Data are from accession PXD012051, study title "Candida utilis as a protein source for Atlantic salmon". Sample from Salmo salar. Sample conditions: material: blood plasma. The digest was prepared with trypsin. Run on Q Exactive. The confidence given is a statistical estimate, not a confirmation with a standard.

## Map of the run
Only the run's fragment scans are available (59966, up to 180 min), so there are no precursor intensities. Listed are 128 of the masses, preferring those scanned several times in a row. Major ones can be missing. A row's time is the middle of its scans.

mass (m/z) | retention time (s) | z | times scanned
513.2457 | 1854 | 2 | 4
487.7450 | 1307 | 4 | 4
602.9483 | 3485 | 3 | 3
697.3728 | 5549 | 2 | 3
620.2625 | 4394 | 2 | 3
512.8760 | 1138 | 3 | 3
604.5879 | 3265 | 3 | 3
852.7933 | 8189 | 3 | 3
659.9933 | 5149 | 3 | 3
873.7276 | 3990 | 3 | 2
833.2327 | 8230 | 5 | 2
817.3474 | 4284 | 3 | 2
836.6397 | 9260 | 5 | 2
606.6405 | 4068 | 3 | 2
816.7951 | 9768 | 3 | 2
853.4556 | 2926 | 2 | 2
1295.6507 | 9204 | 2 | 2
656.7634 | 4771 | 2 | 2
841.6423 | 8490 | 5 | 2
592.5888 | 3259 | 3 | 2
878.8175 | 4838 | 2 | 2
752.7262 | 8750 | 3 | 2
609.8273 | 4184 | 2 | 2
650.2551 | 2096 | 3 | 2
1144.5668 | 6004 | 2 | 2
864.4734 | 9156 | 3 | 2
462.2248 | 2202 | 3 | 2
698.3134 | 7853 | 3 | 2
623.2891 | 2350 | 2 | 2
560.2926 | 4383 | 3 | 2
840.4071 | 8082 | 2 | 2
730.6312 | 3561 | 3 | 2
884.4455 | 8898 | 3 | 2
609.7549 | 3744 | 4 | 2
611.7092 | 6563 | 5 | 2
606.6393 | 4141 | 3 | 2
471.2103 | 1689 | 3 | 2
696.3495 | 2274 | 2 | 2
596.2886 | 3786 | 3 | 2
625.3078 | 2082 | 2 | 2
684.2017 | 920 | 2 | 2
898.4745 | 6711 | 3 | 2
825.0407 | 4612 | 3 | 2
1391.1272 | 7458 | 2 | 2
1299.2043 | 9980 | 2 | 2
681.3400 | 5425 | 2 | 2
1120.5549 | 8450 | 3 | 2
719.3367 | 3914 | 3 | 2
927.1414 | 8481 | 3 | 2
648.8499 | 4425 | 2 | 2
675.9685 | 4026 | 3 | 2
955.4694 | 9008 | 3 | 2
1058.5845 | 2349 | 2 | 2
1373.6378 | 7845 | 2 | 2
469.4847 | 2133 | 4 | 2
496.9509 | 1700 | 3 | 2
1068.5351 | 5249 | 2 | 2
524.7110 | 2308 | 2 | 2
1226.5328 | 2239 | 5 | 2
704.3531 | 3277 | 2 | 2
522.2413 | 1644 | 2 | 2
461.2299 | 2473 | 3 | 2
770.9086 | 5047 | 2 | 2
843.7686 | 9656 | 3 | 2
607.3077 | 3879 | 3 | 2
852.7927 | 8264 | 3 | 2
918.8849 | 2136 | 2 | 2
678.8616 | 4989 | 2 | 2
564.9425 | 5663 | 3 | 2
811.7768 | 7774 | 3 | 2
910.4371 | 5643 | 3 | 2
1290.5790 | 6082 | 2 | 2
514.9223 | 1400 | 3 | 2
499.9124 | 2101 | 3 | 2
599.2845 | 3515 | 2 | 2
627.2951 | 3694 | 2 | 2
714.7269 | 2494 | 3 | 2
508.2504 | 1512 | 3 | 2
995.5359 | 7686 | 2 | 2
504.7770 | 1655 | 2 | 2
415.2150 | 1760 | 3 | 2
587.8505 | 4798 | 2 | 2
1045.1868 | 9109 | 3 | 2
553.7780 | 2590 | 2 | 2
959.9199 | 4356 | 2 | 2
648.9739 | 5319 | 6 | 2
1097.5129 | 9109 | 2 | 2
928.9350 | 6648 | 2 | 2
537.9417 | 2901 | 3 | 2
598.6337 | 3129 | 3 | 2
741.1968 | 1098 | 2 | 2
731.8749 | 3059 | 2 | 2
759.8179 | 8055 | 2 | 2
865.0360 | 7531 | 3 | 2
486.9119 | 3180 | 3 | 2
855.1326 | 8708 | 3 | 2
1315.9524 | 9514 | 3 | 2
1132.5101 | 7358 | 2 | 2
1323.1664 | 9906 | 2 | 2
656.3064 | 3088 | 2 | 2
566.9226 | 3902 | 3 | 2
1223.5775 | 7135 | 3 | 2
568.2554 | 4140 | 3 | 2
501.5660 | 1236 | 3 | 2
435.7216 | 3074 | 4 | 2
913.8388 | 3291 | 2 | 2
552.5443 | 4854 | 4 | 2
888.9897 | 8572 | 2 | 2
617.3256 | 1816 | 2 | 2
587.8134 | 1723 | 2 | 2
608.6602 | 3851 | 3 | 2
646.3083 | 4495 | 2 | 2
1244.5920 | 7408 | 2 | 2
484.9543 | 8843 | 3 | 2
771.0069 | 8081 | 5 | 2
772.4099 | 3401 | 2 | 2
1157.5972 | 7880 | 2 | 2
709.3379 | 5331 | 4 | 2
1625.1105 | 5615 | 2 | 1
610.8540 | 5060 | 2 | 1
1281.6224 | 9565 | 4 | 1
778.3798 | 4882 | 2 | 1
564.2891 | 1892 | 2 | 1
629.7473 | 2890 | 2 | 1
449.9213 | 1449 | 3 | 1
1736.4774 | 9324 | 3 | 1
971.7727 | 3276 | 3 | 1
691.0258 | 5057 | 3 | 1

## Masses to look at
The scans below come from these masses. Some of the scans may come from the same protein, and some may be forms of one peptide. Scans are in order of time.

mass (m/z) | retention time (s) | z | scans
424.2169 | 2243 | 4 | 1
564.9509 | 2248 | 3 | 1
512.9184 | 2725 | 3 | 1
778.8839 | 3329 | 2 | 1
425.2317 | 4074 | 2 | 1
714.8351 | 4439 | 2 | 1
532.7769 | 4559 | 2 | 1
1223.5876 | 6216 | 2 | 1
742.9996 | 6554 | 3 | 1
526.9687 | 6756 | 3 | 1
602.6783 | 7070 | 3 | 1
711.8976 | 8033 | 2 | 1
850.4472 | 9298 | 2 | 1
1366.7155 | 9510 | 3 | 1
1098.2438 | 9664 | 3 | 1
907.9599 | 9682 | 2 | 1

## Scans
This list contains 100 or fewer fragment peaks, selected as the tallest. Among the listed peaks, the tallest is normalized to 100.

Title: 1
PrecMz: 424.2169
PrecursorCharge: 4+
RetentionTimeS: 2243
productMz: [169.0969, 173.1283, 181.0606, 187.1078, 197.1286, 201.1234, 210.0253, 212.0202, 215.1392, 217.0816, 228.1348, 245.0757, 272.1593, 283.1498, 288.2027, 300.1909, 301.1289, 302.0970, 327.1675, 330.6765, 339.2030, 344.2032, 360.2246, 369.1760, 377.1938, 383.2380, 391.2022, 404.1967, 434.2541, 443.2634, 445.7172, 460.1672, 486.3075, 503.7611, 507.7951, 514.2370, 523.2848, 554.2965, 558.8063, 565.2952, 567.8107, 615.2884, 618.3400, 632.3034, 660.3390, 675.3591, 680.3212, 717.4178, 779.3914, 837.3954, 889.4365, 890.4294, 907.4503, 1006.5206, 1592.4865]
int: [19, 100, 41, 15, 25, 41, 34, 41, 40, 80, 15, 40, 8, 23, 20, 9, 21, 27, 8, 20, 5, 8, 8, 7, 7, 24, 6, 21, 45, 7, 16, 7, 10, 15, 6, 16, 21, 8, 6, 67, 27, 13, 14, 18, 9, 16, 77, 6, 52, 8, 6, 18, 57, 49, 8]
Labelled peaks: 187.1078 -> a2+, 283.1498 -> y4++, 434.2541 -> y3+, 443.2634 -> internal-NTKV, 445.7172 -> y7-NH3++, 460.1672 -> internal-DENT, 503.7611 -> y8++, 558.8063 -> y9-H2O++, 565.2952 -> y4+, 567.8107 -> y9++, 618.3400 -> y10++, 675.3591 -> y11++, 680.3212 -> y5+, 779.3914 -> y6+, 889.4365 -> y7-H2O+, 890.4294 -> y7-NH3+, 907.4503 -> y7+, 1006.5206 -> y8+
First choice: VDENTKVQVDMMKR with an M+1 precursor
Match confidence: high
Other possibilities: nothing close

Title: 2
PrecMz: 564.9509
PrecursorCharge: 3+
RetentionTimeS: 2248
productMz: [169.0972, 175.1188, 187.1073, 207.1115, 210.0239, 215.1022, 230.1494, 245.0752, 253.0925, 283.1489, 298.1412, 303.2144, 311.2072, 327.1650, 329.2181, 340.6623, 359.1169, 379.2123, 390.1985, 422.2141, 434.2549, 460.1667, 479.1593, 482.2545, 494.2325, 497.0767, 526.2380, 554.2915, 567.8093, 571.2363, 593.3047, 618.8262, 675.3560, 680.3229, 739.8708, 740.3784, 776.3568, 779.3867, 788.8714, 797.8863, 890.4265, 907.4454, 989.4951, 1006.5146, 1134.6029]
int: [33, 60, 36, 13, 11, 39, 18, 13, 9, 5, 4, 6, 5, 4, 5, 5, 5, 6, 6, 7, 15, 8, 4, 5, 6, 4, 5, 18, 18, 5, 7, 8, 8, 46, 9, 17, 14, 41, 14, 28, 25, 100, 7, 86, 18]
Labelled peaks: 175.1188 -> y1+, 187.1073 -> a2+, 215.1022 -> b2+, 230.1494 -> internal-TK, 245.0752 -> internal-DE, 283.1489 -> y4++, 303.2144 -> y2+, 311.2072 -> internal-TKV-H2O, 329.2181 -> internal-TKV, 340.6623 -> y5++, 359.1169 -> internal-DEN, 390.1985 -> y6++, 434.2549 -> y3+, 460.1667 -> internal-DENT, 567.8093 -> y9++, 675.3560 -> y11++, 680.3229 -> y5+, 739.8708 -> y12++, 779.3867 -> y6+, 788.8714 -> y13-NH3++, 890.4265 -> y7-NH3+, 907.4454 -> y7+, 989.4951 -> y8-NH3+, 1006.5146 -> y8+, 1134.6029 -> y9+
First choice: VDENTKVQVDMMKR
Match confidence: high
Other possibilities: nothing close

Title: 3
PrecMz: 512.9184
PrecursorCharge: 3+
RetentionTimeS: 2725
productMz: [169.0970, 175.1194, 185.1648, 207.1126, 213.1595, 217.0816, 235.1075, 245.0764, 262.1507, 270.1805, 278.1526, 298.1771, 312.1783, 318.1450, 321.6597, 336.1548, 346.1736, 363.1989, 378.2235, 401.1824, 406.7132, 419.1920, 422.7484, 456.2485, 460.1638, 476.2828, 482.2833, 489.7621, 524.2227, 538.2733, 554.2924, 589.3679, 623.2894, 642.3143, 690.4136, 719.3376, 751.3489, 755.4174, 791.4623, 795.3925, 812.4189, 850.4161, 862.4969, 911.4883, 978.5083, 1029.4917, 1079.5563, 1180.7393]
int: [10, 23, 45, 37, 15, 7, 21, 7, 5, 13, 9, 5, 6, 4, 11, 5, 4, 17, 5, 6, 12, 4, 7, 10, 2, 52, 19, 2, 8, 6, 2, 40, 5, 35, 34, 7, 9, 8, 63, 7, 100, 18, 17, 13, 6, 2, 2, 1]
Relative to scan 2, the neutral mass is about 156.10 Da lighter. Moved by the same mass: scan 2's y3+ to 278.1526 (y2+ here), y5+ to 524.2227 (y4+ here), y6+ to 623.2894 (y5+ here), y7+ to 751.3489 (y6+ here), y8+ to 850.4161 (y7+ here).
Labelled peaks: 278.1526 -> y2+, 489.7621 -> y8++, 524.2227 -> y4+, 623.2894 -> y5+, 719.3376 -> y12++, 751.3489 -> y6+, 850.4161 -> y7+, 978.5083 -> y8+, 1079.5563 -> y9+
First choice: VDENTKVQVDMMK
Match confidence: fairly high
Other possibilities: nothing close
Probable co-eluting peptide: YATTIITSR, 2+, precursor 513.29. Ions: 175.1194 -> y1+, 235.1075 -> b2+, 262.1507 -> y2+, 336.1548 -> b3+, 363.1989 -> y3+, 476.2828 -> y4+, 589.3679 -> y5+, 690.4136 -> y6+, 791.4623 -> y7+, 862.4969 -> y8+

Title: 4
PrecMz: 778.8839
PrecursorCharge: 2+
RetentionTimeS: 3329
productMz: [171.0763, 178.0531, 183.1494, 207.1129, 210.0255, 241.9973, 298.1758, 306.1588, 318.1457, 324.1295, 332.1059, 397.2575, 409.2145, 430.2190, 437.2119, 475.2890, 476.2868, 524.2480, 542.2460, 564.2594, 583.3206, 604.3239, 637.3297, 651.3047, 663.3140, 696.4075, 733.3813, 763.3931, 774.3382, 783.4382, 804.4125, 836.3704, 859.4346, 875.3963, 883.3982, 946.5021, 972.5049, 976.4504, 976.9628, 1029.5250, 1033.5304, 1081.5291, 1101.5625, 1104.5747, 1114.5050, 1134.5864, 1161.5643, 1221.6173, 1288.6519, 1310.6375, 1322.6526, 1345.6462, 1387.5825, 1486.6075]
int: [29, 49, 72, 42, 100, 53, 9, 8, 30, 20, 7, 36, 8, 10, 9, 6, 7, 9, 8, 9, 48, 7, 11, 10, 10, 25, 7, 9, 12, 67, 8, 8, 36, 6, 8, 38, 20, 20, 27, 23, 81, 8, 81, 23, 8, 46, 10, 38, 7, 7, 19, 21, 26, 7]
Labelled peaks: 207.1129 -> a2+, 318.1457 -> b3-H2O+, 324.1295 -> internal-GEH, 397.2575 -> y3+, 583.3206 -> y5+, 696.4075 -> y6+, 774.3382 -> b7+, 783.4382 -> y7+, 946.5021 -> y8+, 1033.5304 -> y9+, 1134.5864 -> y10+, 1221.6173 -> y11+, 1322.6526 -> y12+
First choice: FSTSTSYSLGEHLK
Match confidence: high
Other possibilities: nothing close

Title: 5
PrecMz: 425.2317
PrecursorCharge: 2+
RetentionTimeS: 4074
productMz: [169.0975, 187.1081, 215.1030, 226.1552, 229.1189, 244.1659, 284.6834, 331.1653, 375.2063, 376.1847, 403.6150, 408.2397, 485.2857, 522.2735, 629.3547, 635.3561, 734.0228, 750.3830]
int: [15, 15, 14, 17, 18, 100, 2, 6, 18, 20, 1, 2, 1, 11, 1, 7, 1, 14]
Labelled peaks: 187.1081 -> a2+, 215.1030 -> b2+, 226.1552 -> y2-H2O+, 229.1189 -> internal-DI, 244.1659 -> y2+, 375.2063 -> y3+, 376.1847 -> internal-DIF, 522.2735 -> y4+, 635.3561 -> y5+, 750.3830 -> y6+
First choice: VDIFMPK
Match confidence: high
Other possibilities: nothing close

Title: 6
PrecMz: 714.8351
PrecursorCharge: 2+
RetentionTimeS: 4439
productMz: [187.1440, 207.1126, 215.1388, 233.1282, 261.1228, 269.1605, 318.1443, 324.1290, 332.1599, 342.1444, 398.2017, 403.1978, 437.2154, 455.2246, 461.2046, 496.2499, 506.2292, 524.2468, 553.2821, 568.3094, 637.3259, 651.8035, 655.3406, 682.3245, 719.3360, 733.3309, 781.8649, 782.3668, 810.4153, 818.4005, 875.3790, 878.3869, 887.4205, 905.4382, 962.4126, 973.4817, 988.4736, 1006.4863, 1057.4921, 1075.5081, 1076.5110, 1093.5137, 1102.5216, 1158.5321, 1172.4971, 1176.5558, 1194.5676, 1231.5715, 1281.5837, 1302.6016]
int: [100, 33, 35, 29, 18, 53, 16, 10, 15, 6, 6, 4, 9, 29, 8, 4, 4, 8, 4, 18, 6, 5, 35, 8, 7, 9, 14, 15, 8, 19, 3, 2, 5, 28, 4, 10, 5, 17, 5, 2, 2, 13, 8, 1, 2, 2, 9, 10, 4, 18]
Against scan 4, this peptide measures about 128.10 Da lighter. Moved by the same mass: scan 4's y3+ to 269.1605 (y2+ here), y5+ to 455.2246 (y4+ here), y6+ to 568.3094 (y5+ here), y7+ to 655.3406 (y6+ here), y8+ to 818.4005 (y7+ here).
Labelled peaks: 207.1126 -> a2+, 269.1605 -> y2+, 318.1443 -> b3-H2O+, 324.1290 -> internal-GEH, 398.2017 -> y3+, 437.2154 -> y4-H2O+, 455.2246 -> y4+, 506.2292 -> b5-H2O+, 568.3094 -> y5+, 637.3259 -> y6-H2O+, 655.3406 -> y6+, 818.4005 -> y7+, 887.4205 -> y8-H2O+, 905.4382 -> y8+, 988.4736 -> y9-H2O+, 1006.4863 -> y9+, 1075.5081 -> y10-H2O+, 1076.5110 -> y10-H2O+ isotope, 1093.5137 -> y10+, 1176.5558 -> y11-H2O+, 1194.5676 -> y11+, 1281.5837 -> y12+
First choice: FSTSTSYSLGEHL
Match confidence: high
Other possibilities: nothing close

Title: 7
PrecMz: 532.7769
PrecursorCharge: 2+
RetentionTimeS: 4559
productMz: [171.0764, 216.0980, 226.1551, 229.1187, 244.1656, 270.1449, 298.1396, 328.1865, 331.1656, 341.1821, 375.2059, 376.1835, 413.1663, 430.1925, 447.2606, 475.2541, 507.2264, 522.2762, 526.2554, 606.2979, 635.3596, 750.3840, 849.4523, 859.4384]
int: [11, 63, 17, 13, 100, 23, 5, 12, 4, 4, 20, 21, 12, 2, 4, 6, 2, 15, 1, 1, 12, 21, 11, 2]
Compared with scan 5, the neutral mass is about 215.09 Da heavier. Shared peaks include scan 5's y2+, y3+, y4+, y5+ and y6+. Moved by the same mass: that scan's b2+ to 430.1925 (b4+ here).
Labelled peaks: 216.0980 -> b2+, 226.1551 -> y2-H2O+, 229.1187 -> internal-DI, 244.1656 -> y2+, 298.1396 -> b3-NH3+, 328.1865 -> internal-VDI, 375.2059 -> y3+, 376.1835 -> internal-DIF, 413.1663 -> b4-NH3+, 430.1925 -> b4+, 475.2541 -> internal-VDIF, 507.2264 -> internal-DIFM, 522.2762 -> y4+, 526.2554 -> b5-NH3+, 635.3596 -> y5+, 750.3840 -> y6+, 849.4523 -> y7+
First choice: TNVDIFMPK
Match confidence: high
Other possibilities: nothing close

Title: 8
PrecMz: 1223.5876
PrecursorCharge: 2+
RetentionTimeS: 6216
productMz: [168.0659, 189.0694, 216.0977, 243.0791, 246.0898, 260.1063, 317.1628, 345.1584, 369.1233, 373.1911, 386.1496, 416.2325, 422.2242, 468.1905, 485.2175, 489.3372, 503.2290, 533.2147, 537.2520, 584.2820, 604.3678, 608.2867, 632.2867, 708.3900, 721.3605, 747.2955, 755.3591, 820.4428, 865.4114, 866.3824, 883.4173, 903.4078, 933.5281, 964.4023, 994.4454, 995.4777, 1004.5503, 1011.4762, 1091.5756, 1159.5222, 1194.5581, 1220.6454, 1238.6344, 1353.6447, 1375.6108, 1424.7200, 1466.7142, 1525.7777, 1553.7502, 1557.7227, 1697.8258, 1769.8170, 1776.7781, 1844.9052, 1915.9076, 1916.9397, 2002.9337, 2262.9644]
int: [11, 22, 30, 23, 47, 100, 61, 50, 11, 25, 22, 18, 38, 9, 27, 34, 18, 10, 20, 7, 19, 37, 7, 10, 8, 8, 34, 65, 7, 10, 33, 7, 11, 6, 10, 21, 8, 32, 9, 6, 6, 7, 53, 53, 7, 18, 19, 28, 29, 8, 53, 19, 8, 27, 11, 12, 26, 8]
Labelled peaks: 189.0694 -> b2+, 246.0898 -> b3+, 317.1628 -> a4+, 345.1584 -> b4+, 489.3372 -> y4+, 584.2820 -> b7-H2O+, 604.3678 -> y5+, 820.4428 -> y7+, 903.4078 -> b10-H2O+, 933.5281 -> y8+, 1004.5503 -> y9+, 1091.5756 -> y10+, 1220.6454 -> y11-H2O+, 1424.7200 -> y13+, 1525.7777 -> y14+, 1697.8258 -> y16+, 1844.9052 -> y17+, 1915.9076 -> y18+, 2002.9337 -> y19+
First choice: GMGVVSAFGDTADFSAISEDTKLK
Match confidence: fairly high
Other possibilities: nothing close

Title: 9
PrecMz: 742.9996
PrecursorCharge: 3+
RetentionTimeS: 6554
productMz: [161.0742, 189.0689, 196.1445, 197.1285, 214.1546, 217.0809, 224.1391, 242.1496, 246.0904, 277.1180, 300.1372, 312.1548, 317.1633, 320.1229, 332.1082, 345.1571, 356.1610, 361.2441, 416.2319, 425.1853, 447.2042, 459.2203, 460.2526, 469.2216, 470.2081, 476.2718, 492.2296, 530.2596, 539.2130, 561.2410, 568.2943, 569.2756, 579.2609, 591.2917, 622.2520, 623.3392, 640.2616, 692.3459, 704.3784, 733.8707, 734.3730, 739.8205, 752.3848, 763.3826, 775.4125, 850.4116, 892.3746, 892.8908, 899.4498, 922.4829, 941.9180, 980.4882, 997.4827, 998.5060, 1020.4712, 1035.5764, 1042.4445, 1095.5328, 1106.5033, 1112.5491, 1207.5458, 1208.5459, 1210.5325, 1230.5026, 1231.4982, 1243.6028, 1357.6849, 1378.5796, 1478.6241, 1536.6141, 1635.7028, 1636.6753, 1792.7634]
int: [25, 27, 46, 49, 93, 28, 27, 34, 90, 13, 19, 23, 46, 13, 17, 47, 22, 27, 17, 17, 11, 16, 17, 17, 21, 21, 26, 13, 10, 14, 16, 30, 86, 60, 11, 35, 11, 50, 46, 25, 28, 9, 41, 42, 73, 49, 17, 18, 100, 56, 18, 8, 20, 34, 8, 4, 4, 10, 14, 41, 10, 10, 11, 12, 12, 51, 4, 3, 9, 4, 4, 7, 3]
Relative to scan 8, this peptide measures about 219.18 Da lighter. The peaks in common include scan 8's b2+, b3+ and b4+. Shifted by that mass: that scan's y16+ to 1478.6241 (y14+ here).
Labelled peaks: 161.0742 -> a2+, 189.0689 -> b2+, 246.0904 -> b3+, 317.1633 -> a4+, 332.1082 -> internal-SED, 345.1571 -> b4+, 492.2296 -> y4+, 579.2609 -> y5+, 692.3459 -> y6+, 739.8205 -> y14++, 763.3826 -> y7+, 850.4116 -> y8+, 941.9180 -> y18++, 997.4827 -> y9+, 1230.5026 -> b13+, 1231.4982 -> b13+ isotope, 1478.6241 -> y14+
First choice: GMGVVSAFGDTADFSAISEDTK and a sodium ion in place of a proton (+21.982 Da), position not fixed by the fragments
Match confidence: fairly high
Other possibilities: nothing close

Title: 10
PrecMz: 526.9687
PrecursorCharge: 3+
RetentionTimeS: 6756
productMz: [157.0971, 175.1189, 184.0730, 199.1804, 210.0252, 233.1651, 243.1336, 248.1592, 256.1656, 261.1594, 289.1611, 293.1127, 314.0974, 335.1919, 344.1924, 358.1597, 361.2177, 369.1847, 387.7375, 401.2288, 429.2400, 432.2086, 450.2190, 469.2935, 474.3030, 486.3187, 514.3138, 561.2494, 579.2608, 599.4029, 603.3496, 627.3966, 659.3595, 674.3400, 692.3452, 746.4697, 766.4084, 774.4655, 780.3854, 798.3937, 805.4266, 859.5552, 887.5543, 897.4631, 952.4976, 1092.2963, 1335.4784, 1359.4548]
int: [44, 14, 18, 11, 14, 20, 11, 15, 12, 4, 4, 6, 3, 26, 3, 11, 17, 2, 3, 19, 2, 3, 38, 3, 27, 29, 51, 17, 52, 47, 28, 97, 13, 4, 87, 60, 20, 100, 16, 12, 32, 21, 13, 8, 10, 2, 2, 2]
Labelled peaks: 233.1651 -> internal-FL-CO, 243.1336 -> internal-LE, 248.1592 -> y2+, 261.1594 -> internal-FL, 335.1919 -> y3+, 358.1597 -> internal-LED, 387.7375 -> b6++, 401.2288 -> b3+, 432.2086 -> y4-H2O+, 450.2190 -> y4+, 486.3187 -> a4+, 514.3138 -> b4+, 561.2494 -> y5-H2O+, 579.2608 -> y5+, 599.4029 -> a5+, 627.3966 -> b5+, 674.3400 -> y6-H2O+, 692.3452 -> y6+, 746.4697 -> a6+, 774.4655 -> b6+, 805.4266 -> y7+, 859.5552 -> a7+, 887.5543 -> b7+, 952.4976 -> y8+
First choice: RPFLLFILEDSTK
Match confidence: high
Other possibilities: nothing close

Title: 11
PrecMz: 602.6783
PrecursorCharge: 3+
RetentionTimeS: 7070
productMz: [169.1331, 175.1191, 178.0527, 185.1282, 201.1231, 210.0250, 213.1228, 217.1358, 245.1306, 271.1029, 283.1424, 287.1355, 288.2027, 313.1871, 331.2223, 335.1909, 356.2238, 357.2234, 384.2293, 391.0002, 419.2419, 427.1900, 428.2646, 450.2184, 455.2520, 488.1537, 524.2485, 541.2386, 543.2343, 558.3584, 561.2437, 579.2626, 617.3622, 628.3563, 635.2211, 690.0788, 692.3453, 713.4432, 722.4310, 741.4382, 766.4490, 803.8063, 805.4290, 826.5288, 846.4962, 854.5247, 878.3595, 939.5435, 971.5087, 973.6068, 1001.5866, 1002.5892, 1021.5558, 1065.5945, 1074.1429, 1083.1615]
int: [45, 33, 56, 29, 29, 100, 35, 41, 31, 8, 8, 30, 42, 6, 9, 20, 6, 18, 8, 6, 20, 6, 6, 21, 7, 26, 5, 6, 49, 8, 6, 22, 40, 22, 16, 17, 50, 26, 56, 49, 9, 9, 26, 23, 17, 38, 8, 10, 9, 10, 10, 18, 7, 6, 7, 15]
Relative to scan 10, the neutral mass is about 227.13 Da heavier. Shared peaks include scan 10's y3+, y4+, y5+, y6+ and y7+. Moved by the same mass: that scan's b3+ to 628.3563 (b5+ here), b4+ to 741.4382 (b6+ here), b5+ to 854.5247 (b7+ here), b6+ to 1001.5866 (b8+ here).
Labelled peaks: 335.1909 -> y3+, 450.2184 -> y4+, 561.2437 -> y5-H2O+, 579.2626 -> y5+, 628.3563 -> b5+, 692.3453 -> y6+, 713.4432 -> a6+, 741.4382 -> b6+, 805.4290 -> y7+, 826.5288 -> a7+, 854.5247 -> b7+, 1001.5866 -> b8+
First choice: LNRPFLLFILEDSTK
Match confidence: high
Other possibilities: nothing close

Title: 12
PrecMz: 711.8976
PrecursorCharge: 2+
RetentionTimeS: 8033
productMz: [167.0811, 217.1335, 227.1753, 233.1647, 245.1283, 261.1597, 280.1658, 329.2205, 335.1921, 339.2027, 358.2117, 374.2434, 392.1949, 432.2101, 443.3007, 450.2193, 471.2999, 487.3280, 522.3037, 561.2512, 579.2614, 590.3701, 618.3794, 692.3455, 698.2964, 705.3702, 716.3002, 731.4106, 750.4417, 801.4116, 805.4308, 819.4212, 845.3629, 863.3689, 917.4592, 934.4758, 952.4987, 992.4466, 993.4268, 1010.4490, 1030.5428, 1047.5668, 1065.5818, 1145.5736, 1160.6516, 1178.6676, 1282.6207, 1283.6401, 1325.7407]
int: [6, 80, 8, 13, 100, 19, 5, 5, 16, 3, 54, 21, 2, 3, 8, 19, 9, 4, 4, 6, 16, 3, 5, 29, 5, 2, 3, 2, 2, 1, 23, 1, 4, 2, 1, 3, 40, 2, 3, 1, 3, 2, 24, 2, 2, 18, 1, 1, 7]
Relative to scan 10, this peptide measures about 156.10 Da lighter. Shared peaks include scan 10's y3+, y4+, y5+, y6+, y7+ and y8+. Shifted by that mass: scan 10's b3+ to 245.1283 (b2+ here), b4+ to 358.2117 (b3+ here), b5+ to 471.2999 (b4+ here).
Labelled peaks: 217.1335 -> a2+, 227.1753 -> internal-LL, 233.1647 -> internal-FL-CO, 245.1283 -> b2+, 261.1597 -> internal-FL, 335.1921 -> y3+, 358.2117 -> b3+, 374.2434 -> internal-FLL, 432.2101 -> y4-H2O+, 443.3007 -> a4+, 450.2193 -> y4+, 471.2999 -> b4+, 487.3280 -> internal-LLFI, 561.2512 -> y5-H2O+, 579.2614 -> y5+, 692.3455 -> y6+, 805.4308 -> y7+, 952.4987 -> y8+, 1047.5668 -> y9-H2O+, 1065.5818 -> y9+, 1160.6516 -> y10-H2O+, 1178.6676 -> y10+, 1325.7407 -> y11+
First choice: PFLLFILEDSTK
Match confidence: high
Other possibilities: nothing close

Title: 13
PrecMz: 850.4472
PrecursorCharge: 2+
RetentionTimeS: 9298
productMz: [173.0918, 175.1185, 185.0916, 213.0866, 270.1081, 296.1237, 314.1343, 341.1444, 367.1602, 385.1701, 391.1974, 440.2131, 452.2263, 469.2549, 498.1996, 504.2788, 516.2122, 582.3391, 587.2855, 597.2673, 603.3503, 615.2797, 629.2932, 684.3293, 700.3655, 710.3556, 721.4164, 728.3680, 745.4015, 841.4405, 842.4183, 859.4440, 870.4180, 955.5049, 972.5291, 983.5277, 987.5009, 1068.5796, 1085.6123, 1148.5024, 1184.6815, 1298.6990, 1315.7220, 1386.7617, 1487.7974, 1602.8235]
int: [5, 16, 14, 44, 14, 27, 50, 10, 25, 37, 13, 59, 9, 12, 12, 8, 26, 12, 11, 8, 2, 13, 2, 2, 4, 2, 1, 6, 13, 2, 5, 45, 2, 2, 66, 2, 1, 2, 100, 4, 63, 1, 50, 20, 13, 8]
Labelled peaks: 173.0918 -> internal-TA, 175.1185 -> y1+, 185.0916 -> a2+, 213.0866 -> b2+, 296.1237 -> b3-H2O+, 314.1343 -> b3+, 367.1602 -> b4-H2O+, 385.1701 -> b4+, 391.1974 -> internal-INY, 452.2263 -> y3-NH3+, 469.2549 -> y3+, 498.1996 -> b5-H2O+, 504.2788 -> internal-LINY, 516.2122 -> b5+, 582.3391 -> y4+, 587.2855 -> a6+, 597.2673 -> b6-H2O+, 615.2797 -> b6+, 700.3655 -> a7+, 710.3556 -> b7-H2O+, 728.3680 -> b7+, 745.4015 -> y5+, 841.4405 -> b8+, 842.4183 -> y6-NH3+, 859.4440 -> y6+, 972.5291 -> y7+, 1068.5796 -> y8-NH3+, 1085.6123 -> y8+, 1184.6815 -> y9+, 1298.6990 -> y10-NH3+, 1315.7220 -> y10+, 1386.7617 -> y11+, 1487.7974 -> y12+, 1602.8235 -> y13+
First choice: PDTAMVLINYIFFR
Match confidence: high
Other possibilities: nothing close

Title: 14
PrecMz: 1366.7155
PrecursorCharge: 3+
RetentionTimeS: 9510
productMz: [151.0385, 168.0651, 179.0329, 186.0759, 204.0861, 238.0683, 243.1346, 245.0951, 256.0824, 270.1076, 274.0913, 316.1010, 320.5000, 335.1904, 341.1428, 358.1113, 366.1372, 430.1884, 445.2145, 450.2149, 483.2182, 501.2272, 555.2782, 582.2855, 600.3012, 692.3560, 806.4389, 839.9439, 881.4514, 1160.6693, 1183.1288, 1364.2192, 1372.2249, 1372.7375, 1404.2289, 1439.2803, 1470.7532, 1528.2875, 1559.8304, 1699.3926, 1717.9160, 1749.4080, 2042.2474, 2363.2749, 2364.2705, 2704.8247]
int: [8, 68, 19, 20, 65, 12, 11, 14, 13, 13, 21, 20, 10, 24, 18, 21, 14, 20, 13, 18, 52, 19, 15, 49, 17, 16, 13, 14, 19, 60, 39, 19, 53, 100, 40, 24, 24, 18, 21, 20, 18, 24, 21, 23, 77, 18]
Labelled peaks: 270.1076 -> b3-H2O+, 335.1904 -> y3+, 341.1428 -> b4-H2O+, 430.1884 -> b5+, 450.2149 -> y4+, 483.2182 -> b6-H2O+, 501.2272 -> b6+, 582.2855 -> b7-H2O+, 600.3012 -> b7+, 692.3560 -> y6+, 1160.6693 -> y10-H2O+, 1372.2249 -> y24-CH4SO++, 1372.7375 -> y24-CH4SO++ isotope, 1404.2289 -> y24++, 2363.2749 -> y20+, 2364.2705 -> y20+ isotope
First choice: GTEAAAVTTIEIMPM(+15.99)SLPDTIMLNRPFLLFILEDSTK with an M+3 precursor
Match confidence: low
Other possibilities: GTEAAAVTTIEIMPMSLPDTIM(+15.99)LNRPFLLFILEDSTK with an M+3 precursor (very low)
The site of the modification is ambiguous.

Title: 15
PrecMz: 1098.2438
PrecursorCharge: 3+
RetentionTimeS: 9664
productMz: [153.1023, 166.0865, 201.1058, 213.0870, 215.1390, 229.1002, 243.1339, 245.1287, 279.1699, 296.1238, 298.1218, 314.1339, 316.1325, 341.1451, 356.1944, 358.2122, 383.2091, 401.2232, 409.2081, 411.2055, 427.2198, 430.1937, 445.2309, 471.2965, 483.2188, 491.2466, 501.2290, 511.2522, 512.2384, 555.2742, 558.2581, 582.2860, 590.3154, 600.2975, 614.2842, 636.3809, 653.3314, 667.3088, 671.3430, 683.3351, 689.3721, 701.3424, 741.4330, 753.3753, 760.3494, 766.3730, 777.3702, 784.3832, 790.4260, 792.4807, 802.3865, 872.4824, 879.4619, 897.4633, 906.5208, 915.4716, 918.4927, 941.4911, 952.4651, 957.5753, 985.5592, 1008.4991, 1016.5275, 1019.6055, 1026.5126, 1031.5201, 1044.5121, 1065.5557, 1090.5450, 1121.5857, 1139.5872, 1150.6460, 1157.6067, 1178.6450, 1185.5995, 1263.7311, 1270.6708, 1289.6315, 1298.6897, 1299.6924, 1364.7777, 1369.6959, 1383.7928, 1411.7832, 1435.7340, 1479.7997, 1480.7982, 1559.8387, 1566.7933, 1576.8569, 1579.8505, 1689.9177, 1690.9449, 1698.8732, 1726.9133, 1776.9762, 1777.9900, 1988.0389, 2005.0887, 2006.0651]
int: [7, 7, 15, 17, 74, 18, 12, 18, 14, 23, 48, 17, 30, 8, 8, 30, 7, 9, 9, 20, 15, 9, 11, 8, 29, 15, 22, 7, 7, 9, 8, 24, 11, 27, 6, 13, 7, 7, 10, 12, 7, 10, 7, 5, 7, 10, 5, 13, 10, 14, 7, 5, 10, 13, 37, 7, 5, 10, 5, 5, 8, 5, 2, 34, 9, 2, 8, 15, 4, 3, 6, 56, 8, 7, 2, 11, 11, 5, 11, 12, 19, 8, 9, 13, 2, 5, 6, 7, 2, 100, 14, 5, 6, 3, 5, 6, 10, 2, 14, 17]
Labelled peaks: 166.0865 -> y1+, 201.1058 -> internal-MP-CO, 213.0870 -> internal-PD, 215.1390 -> internal-TI, 229.1002 -> internal-MP, 243.1339 -> internal-IE, 245.1287 -> internal-PF, 279.1699 -> y2+, 296.1238 -> internal-PDT-H2O, 298.1218 -> internal-PMS-H2O, 314.1339 -> internal-PDT, 316.1325 -> internal-PMS, 341.1451 -> b4-H2O+, 358.2122 -> internal-PFL, 427.2198 -> internal-LPDT, 430.1937 -> b5+, 445.2309 -> internal-TTIE, 471.2965 -> internal-PFLL, 483.2188 -> b6-H2O+, 501.2290 -> b6+, 558.2581 -> internal-PDTIM, 582.2860 -> b7-H2O+, 600.2975 -> b7+, 636.3809 -> y5+, 671.3430 -> internal-PDTIML, 683.3351 -> b8-H2O+, 701.3424 -> b8+, 784.3832 -> b9-H2O+, 792.4807 -> y6+, 802.3865 -> b9+, 897.4633 -> b10-H2O+, 906.5208 -> y7+, 915.4716 -> b10+, 1016.5275 -> a11+, 1019.6055 -> y8+, 1026.5126 -> b11-H2O+, 1044.5121 -> b11+, 1139.5872 -> b12-H2O+, 1150.6460 -> y9+, 1157.6067 -> b12+, 1263.7311 -> y10+, 1364.7777 -> y11+, 1479.7997 -> y12+, 1480.7982 -> y12+ isotope, 1559.8387 -> y13-NH3+, 1576.8569 -> y13+, 1689.9177 -> y14+, 1698.8732 -> b17-H2O+, 1776.9762 -> y15+, 1777.9900 -> y15+ isotope, 1988.0389 -> y17-NH3+, 2005.0887 -> y17+
First choice: GTEAAAVTTIEIMPMSLPDTIMLNRPFLLF
Match confidence: high
Other possibilities: nothing close

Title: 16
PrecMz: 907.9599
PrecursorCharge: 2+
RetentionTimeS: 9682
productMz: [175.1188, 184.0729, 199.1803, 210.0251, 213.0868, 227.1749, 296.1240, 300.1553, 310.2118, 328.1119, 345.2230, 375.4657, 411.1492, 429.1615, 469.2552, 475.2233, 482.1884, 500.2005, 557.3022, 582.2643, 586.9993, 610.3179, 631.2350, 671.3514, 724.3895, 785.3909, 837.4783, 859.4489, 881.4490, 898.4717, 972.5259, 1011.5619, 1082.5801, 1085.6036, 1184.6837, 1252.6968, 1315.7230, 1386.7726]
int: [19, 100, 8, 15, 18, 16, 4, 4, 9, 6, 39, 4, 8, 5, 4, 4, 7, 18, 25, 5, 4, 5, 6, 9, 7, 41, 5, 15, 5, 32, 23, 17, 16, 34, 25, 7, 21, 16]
Against scan 13, the neutral mass is about 115.03 Da heavier. Shared peaks include that scan's y1+, y3+, y6+, y7+, y8+, y9+, y10+ and y11+. Moved by the same mass: scan 13's b2+ to 328.1119 (b3+ here), b3+ to 429.1615 (b4+ here), b4+ to 500.2005 (b5+ here), b5+ to 631.2350 (b6+ here).
Labelled peaks: 175.1188 -> y1+, 213.0868 -> b2+, 328.1119 -> b3+, 411.1492 -> b4-H2O+, 429.1615 -> b4+, 469.2552 -> y3+, 482.1884 -> b5-H2O+, 500.2005 -> b5+, 631.2350 -> b6+, 859.4489 -> y6+, 972.5259 -> y7+, 1085.6036 -> y8+, 1184.6837 -> y9+, 1315.7230 -> y10+, 1386.7726 -> y11+
First choice: DPDTAMVLINYIFFR
Match confidence: high
Other possibilities: nothing close

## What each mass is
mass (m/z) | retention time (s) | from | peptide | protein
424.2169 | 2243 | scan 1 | VDENTKVQVDMMKR with an M+1 precursor | Alpha-1-antitrypsin homolog (A0A1S3SAE4)
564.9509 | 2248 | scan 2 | VDENTKVQVDMMKR | Alpha-1-antitrypsin homolog (A0A1S3SAE4)
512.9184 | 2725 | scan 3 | VDENTKVQVDMMK | Alpha-1-antitrypsin homolog (A0A1S3SAE4)
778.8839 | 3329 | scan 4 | FSTSTSYSLGEHLK | Alpha-1-antitrypsin homolog (A0A1S3SAE4)
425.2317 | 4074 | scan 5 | VDIFMPK | Alpha-1-antitrypsin homolog (A0A1S3SAE4)
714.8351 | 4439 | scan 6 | FSTSTSYSLGEHL | Alpha-1-antitrypsin homolog (A0A1S3SAE4)
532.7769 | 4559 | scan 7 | TNVDIFMPK | Alpha-1-antitrypsin homolog (A0A1S3SAE4)
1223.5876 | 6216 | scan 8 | GMGVVSAFGDTADFSAISEDTKLK | Alpha-1-antitrypsin homolog (A0A1S3SAE4)
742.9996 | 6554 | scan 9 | GMGVVSAFGDTADFSAISEDTK and a sodium ion in place of a proton (+21.982 Da), position not fixed by the fragments | Alpha-1-antitrypsin homolog (A0A1S3SAE4)
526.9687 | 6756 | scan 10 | RPFLLFILEDSTK | Alpha-1-antitrypsin homolog (A0A1S3SAE4)
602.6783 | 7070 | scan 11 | LNRPFLLFILEDSTK | Alpha-1-antitrypsin homolog (A0A1S3SAE4)
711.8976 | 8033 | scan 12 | PFLLFILEDSTK | Alpha-1-antitrypsin homolog (A0A1S3SAE4)
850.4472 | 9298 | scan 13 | PDTAMVLINYIFFR | Alpha-1-antitrypsin homolog (A0A1S3SAE4)
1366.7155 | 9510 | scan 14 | GTEAAAVTTIEIMPM(+15.99)SLPDTIMLNRPFLLFILEDSTK with an M+3 precursor (only a guess) | Alpha-1-antitrypsin homolog (A0A1S3SAE4), if the peptide is right
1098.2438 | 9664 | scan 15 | GTEAAAVTTIEIMPMSLPDTIMLNRPFLLF | Alpha-1-antitrypsin homolog (A0A1S3SAE4)
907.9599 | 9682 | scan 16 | DPDTAMVLINYIFFR | Alpha-1-antitrypsin homolog (A0A1S3SAE4)

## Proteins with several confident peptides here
- Scans 1, 2, 3, 4, 5, 6, 7, 8, 9, 10, 11, 12, 13, 15 and 16: 14 peptides of Alpha-1-antitrypsin homolog (LOC106608112, A0A1S3SAE4). These scans cover residues 209-223, 242-255, 314-360 and 376-412 of its 426 residues. Scan 14 may belong here too.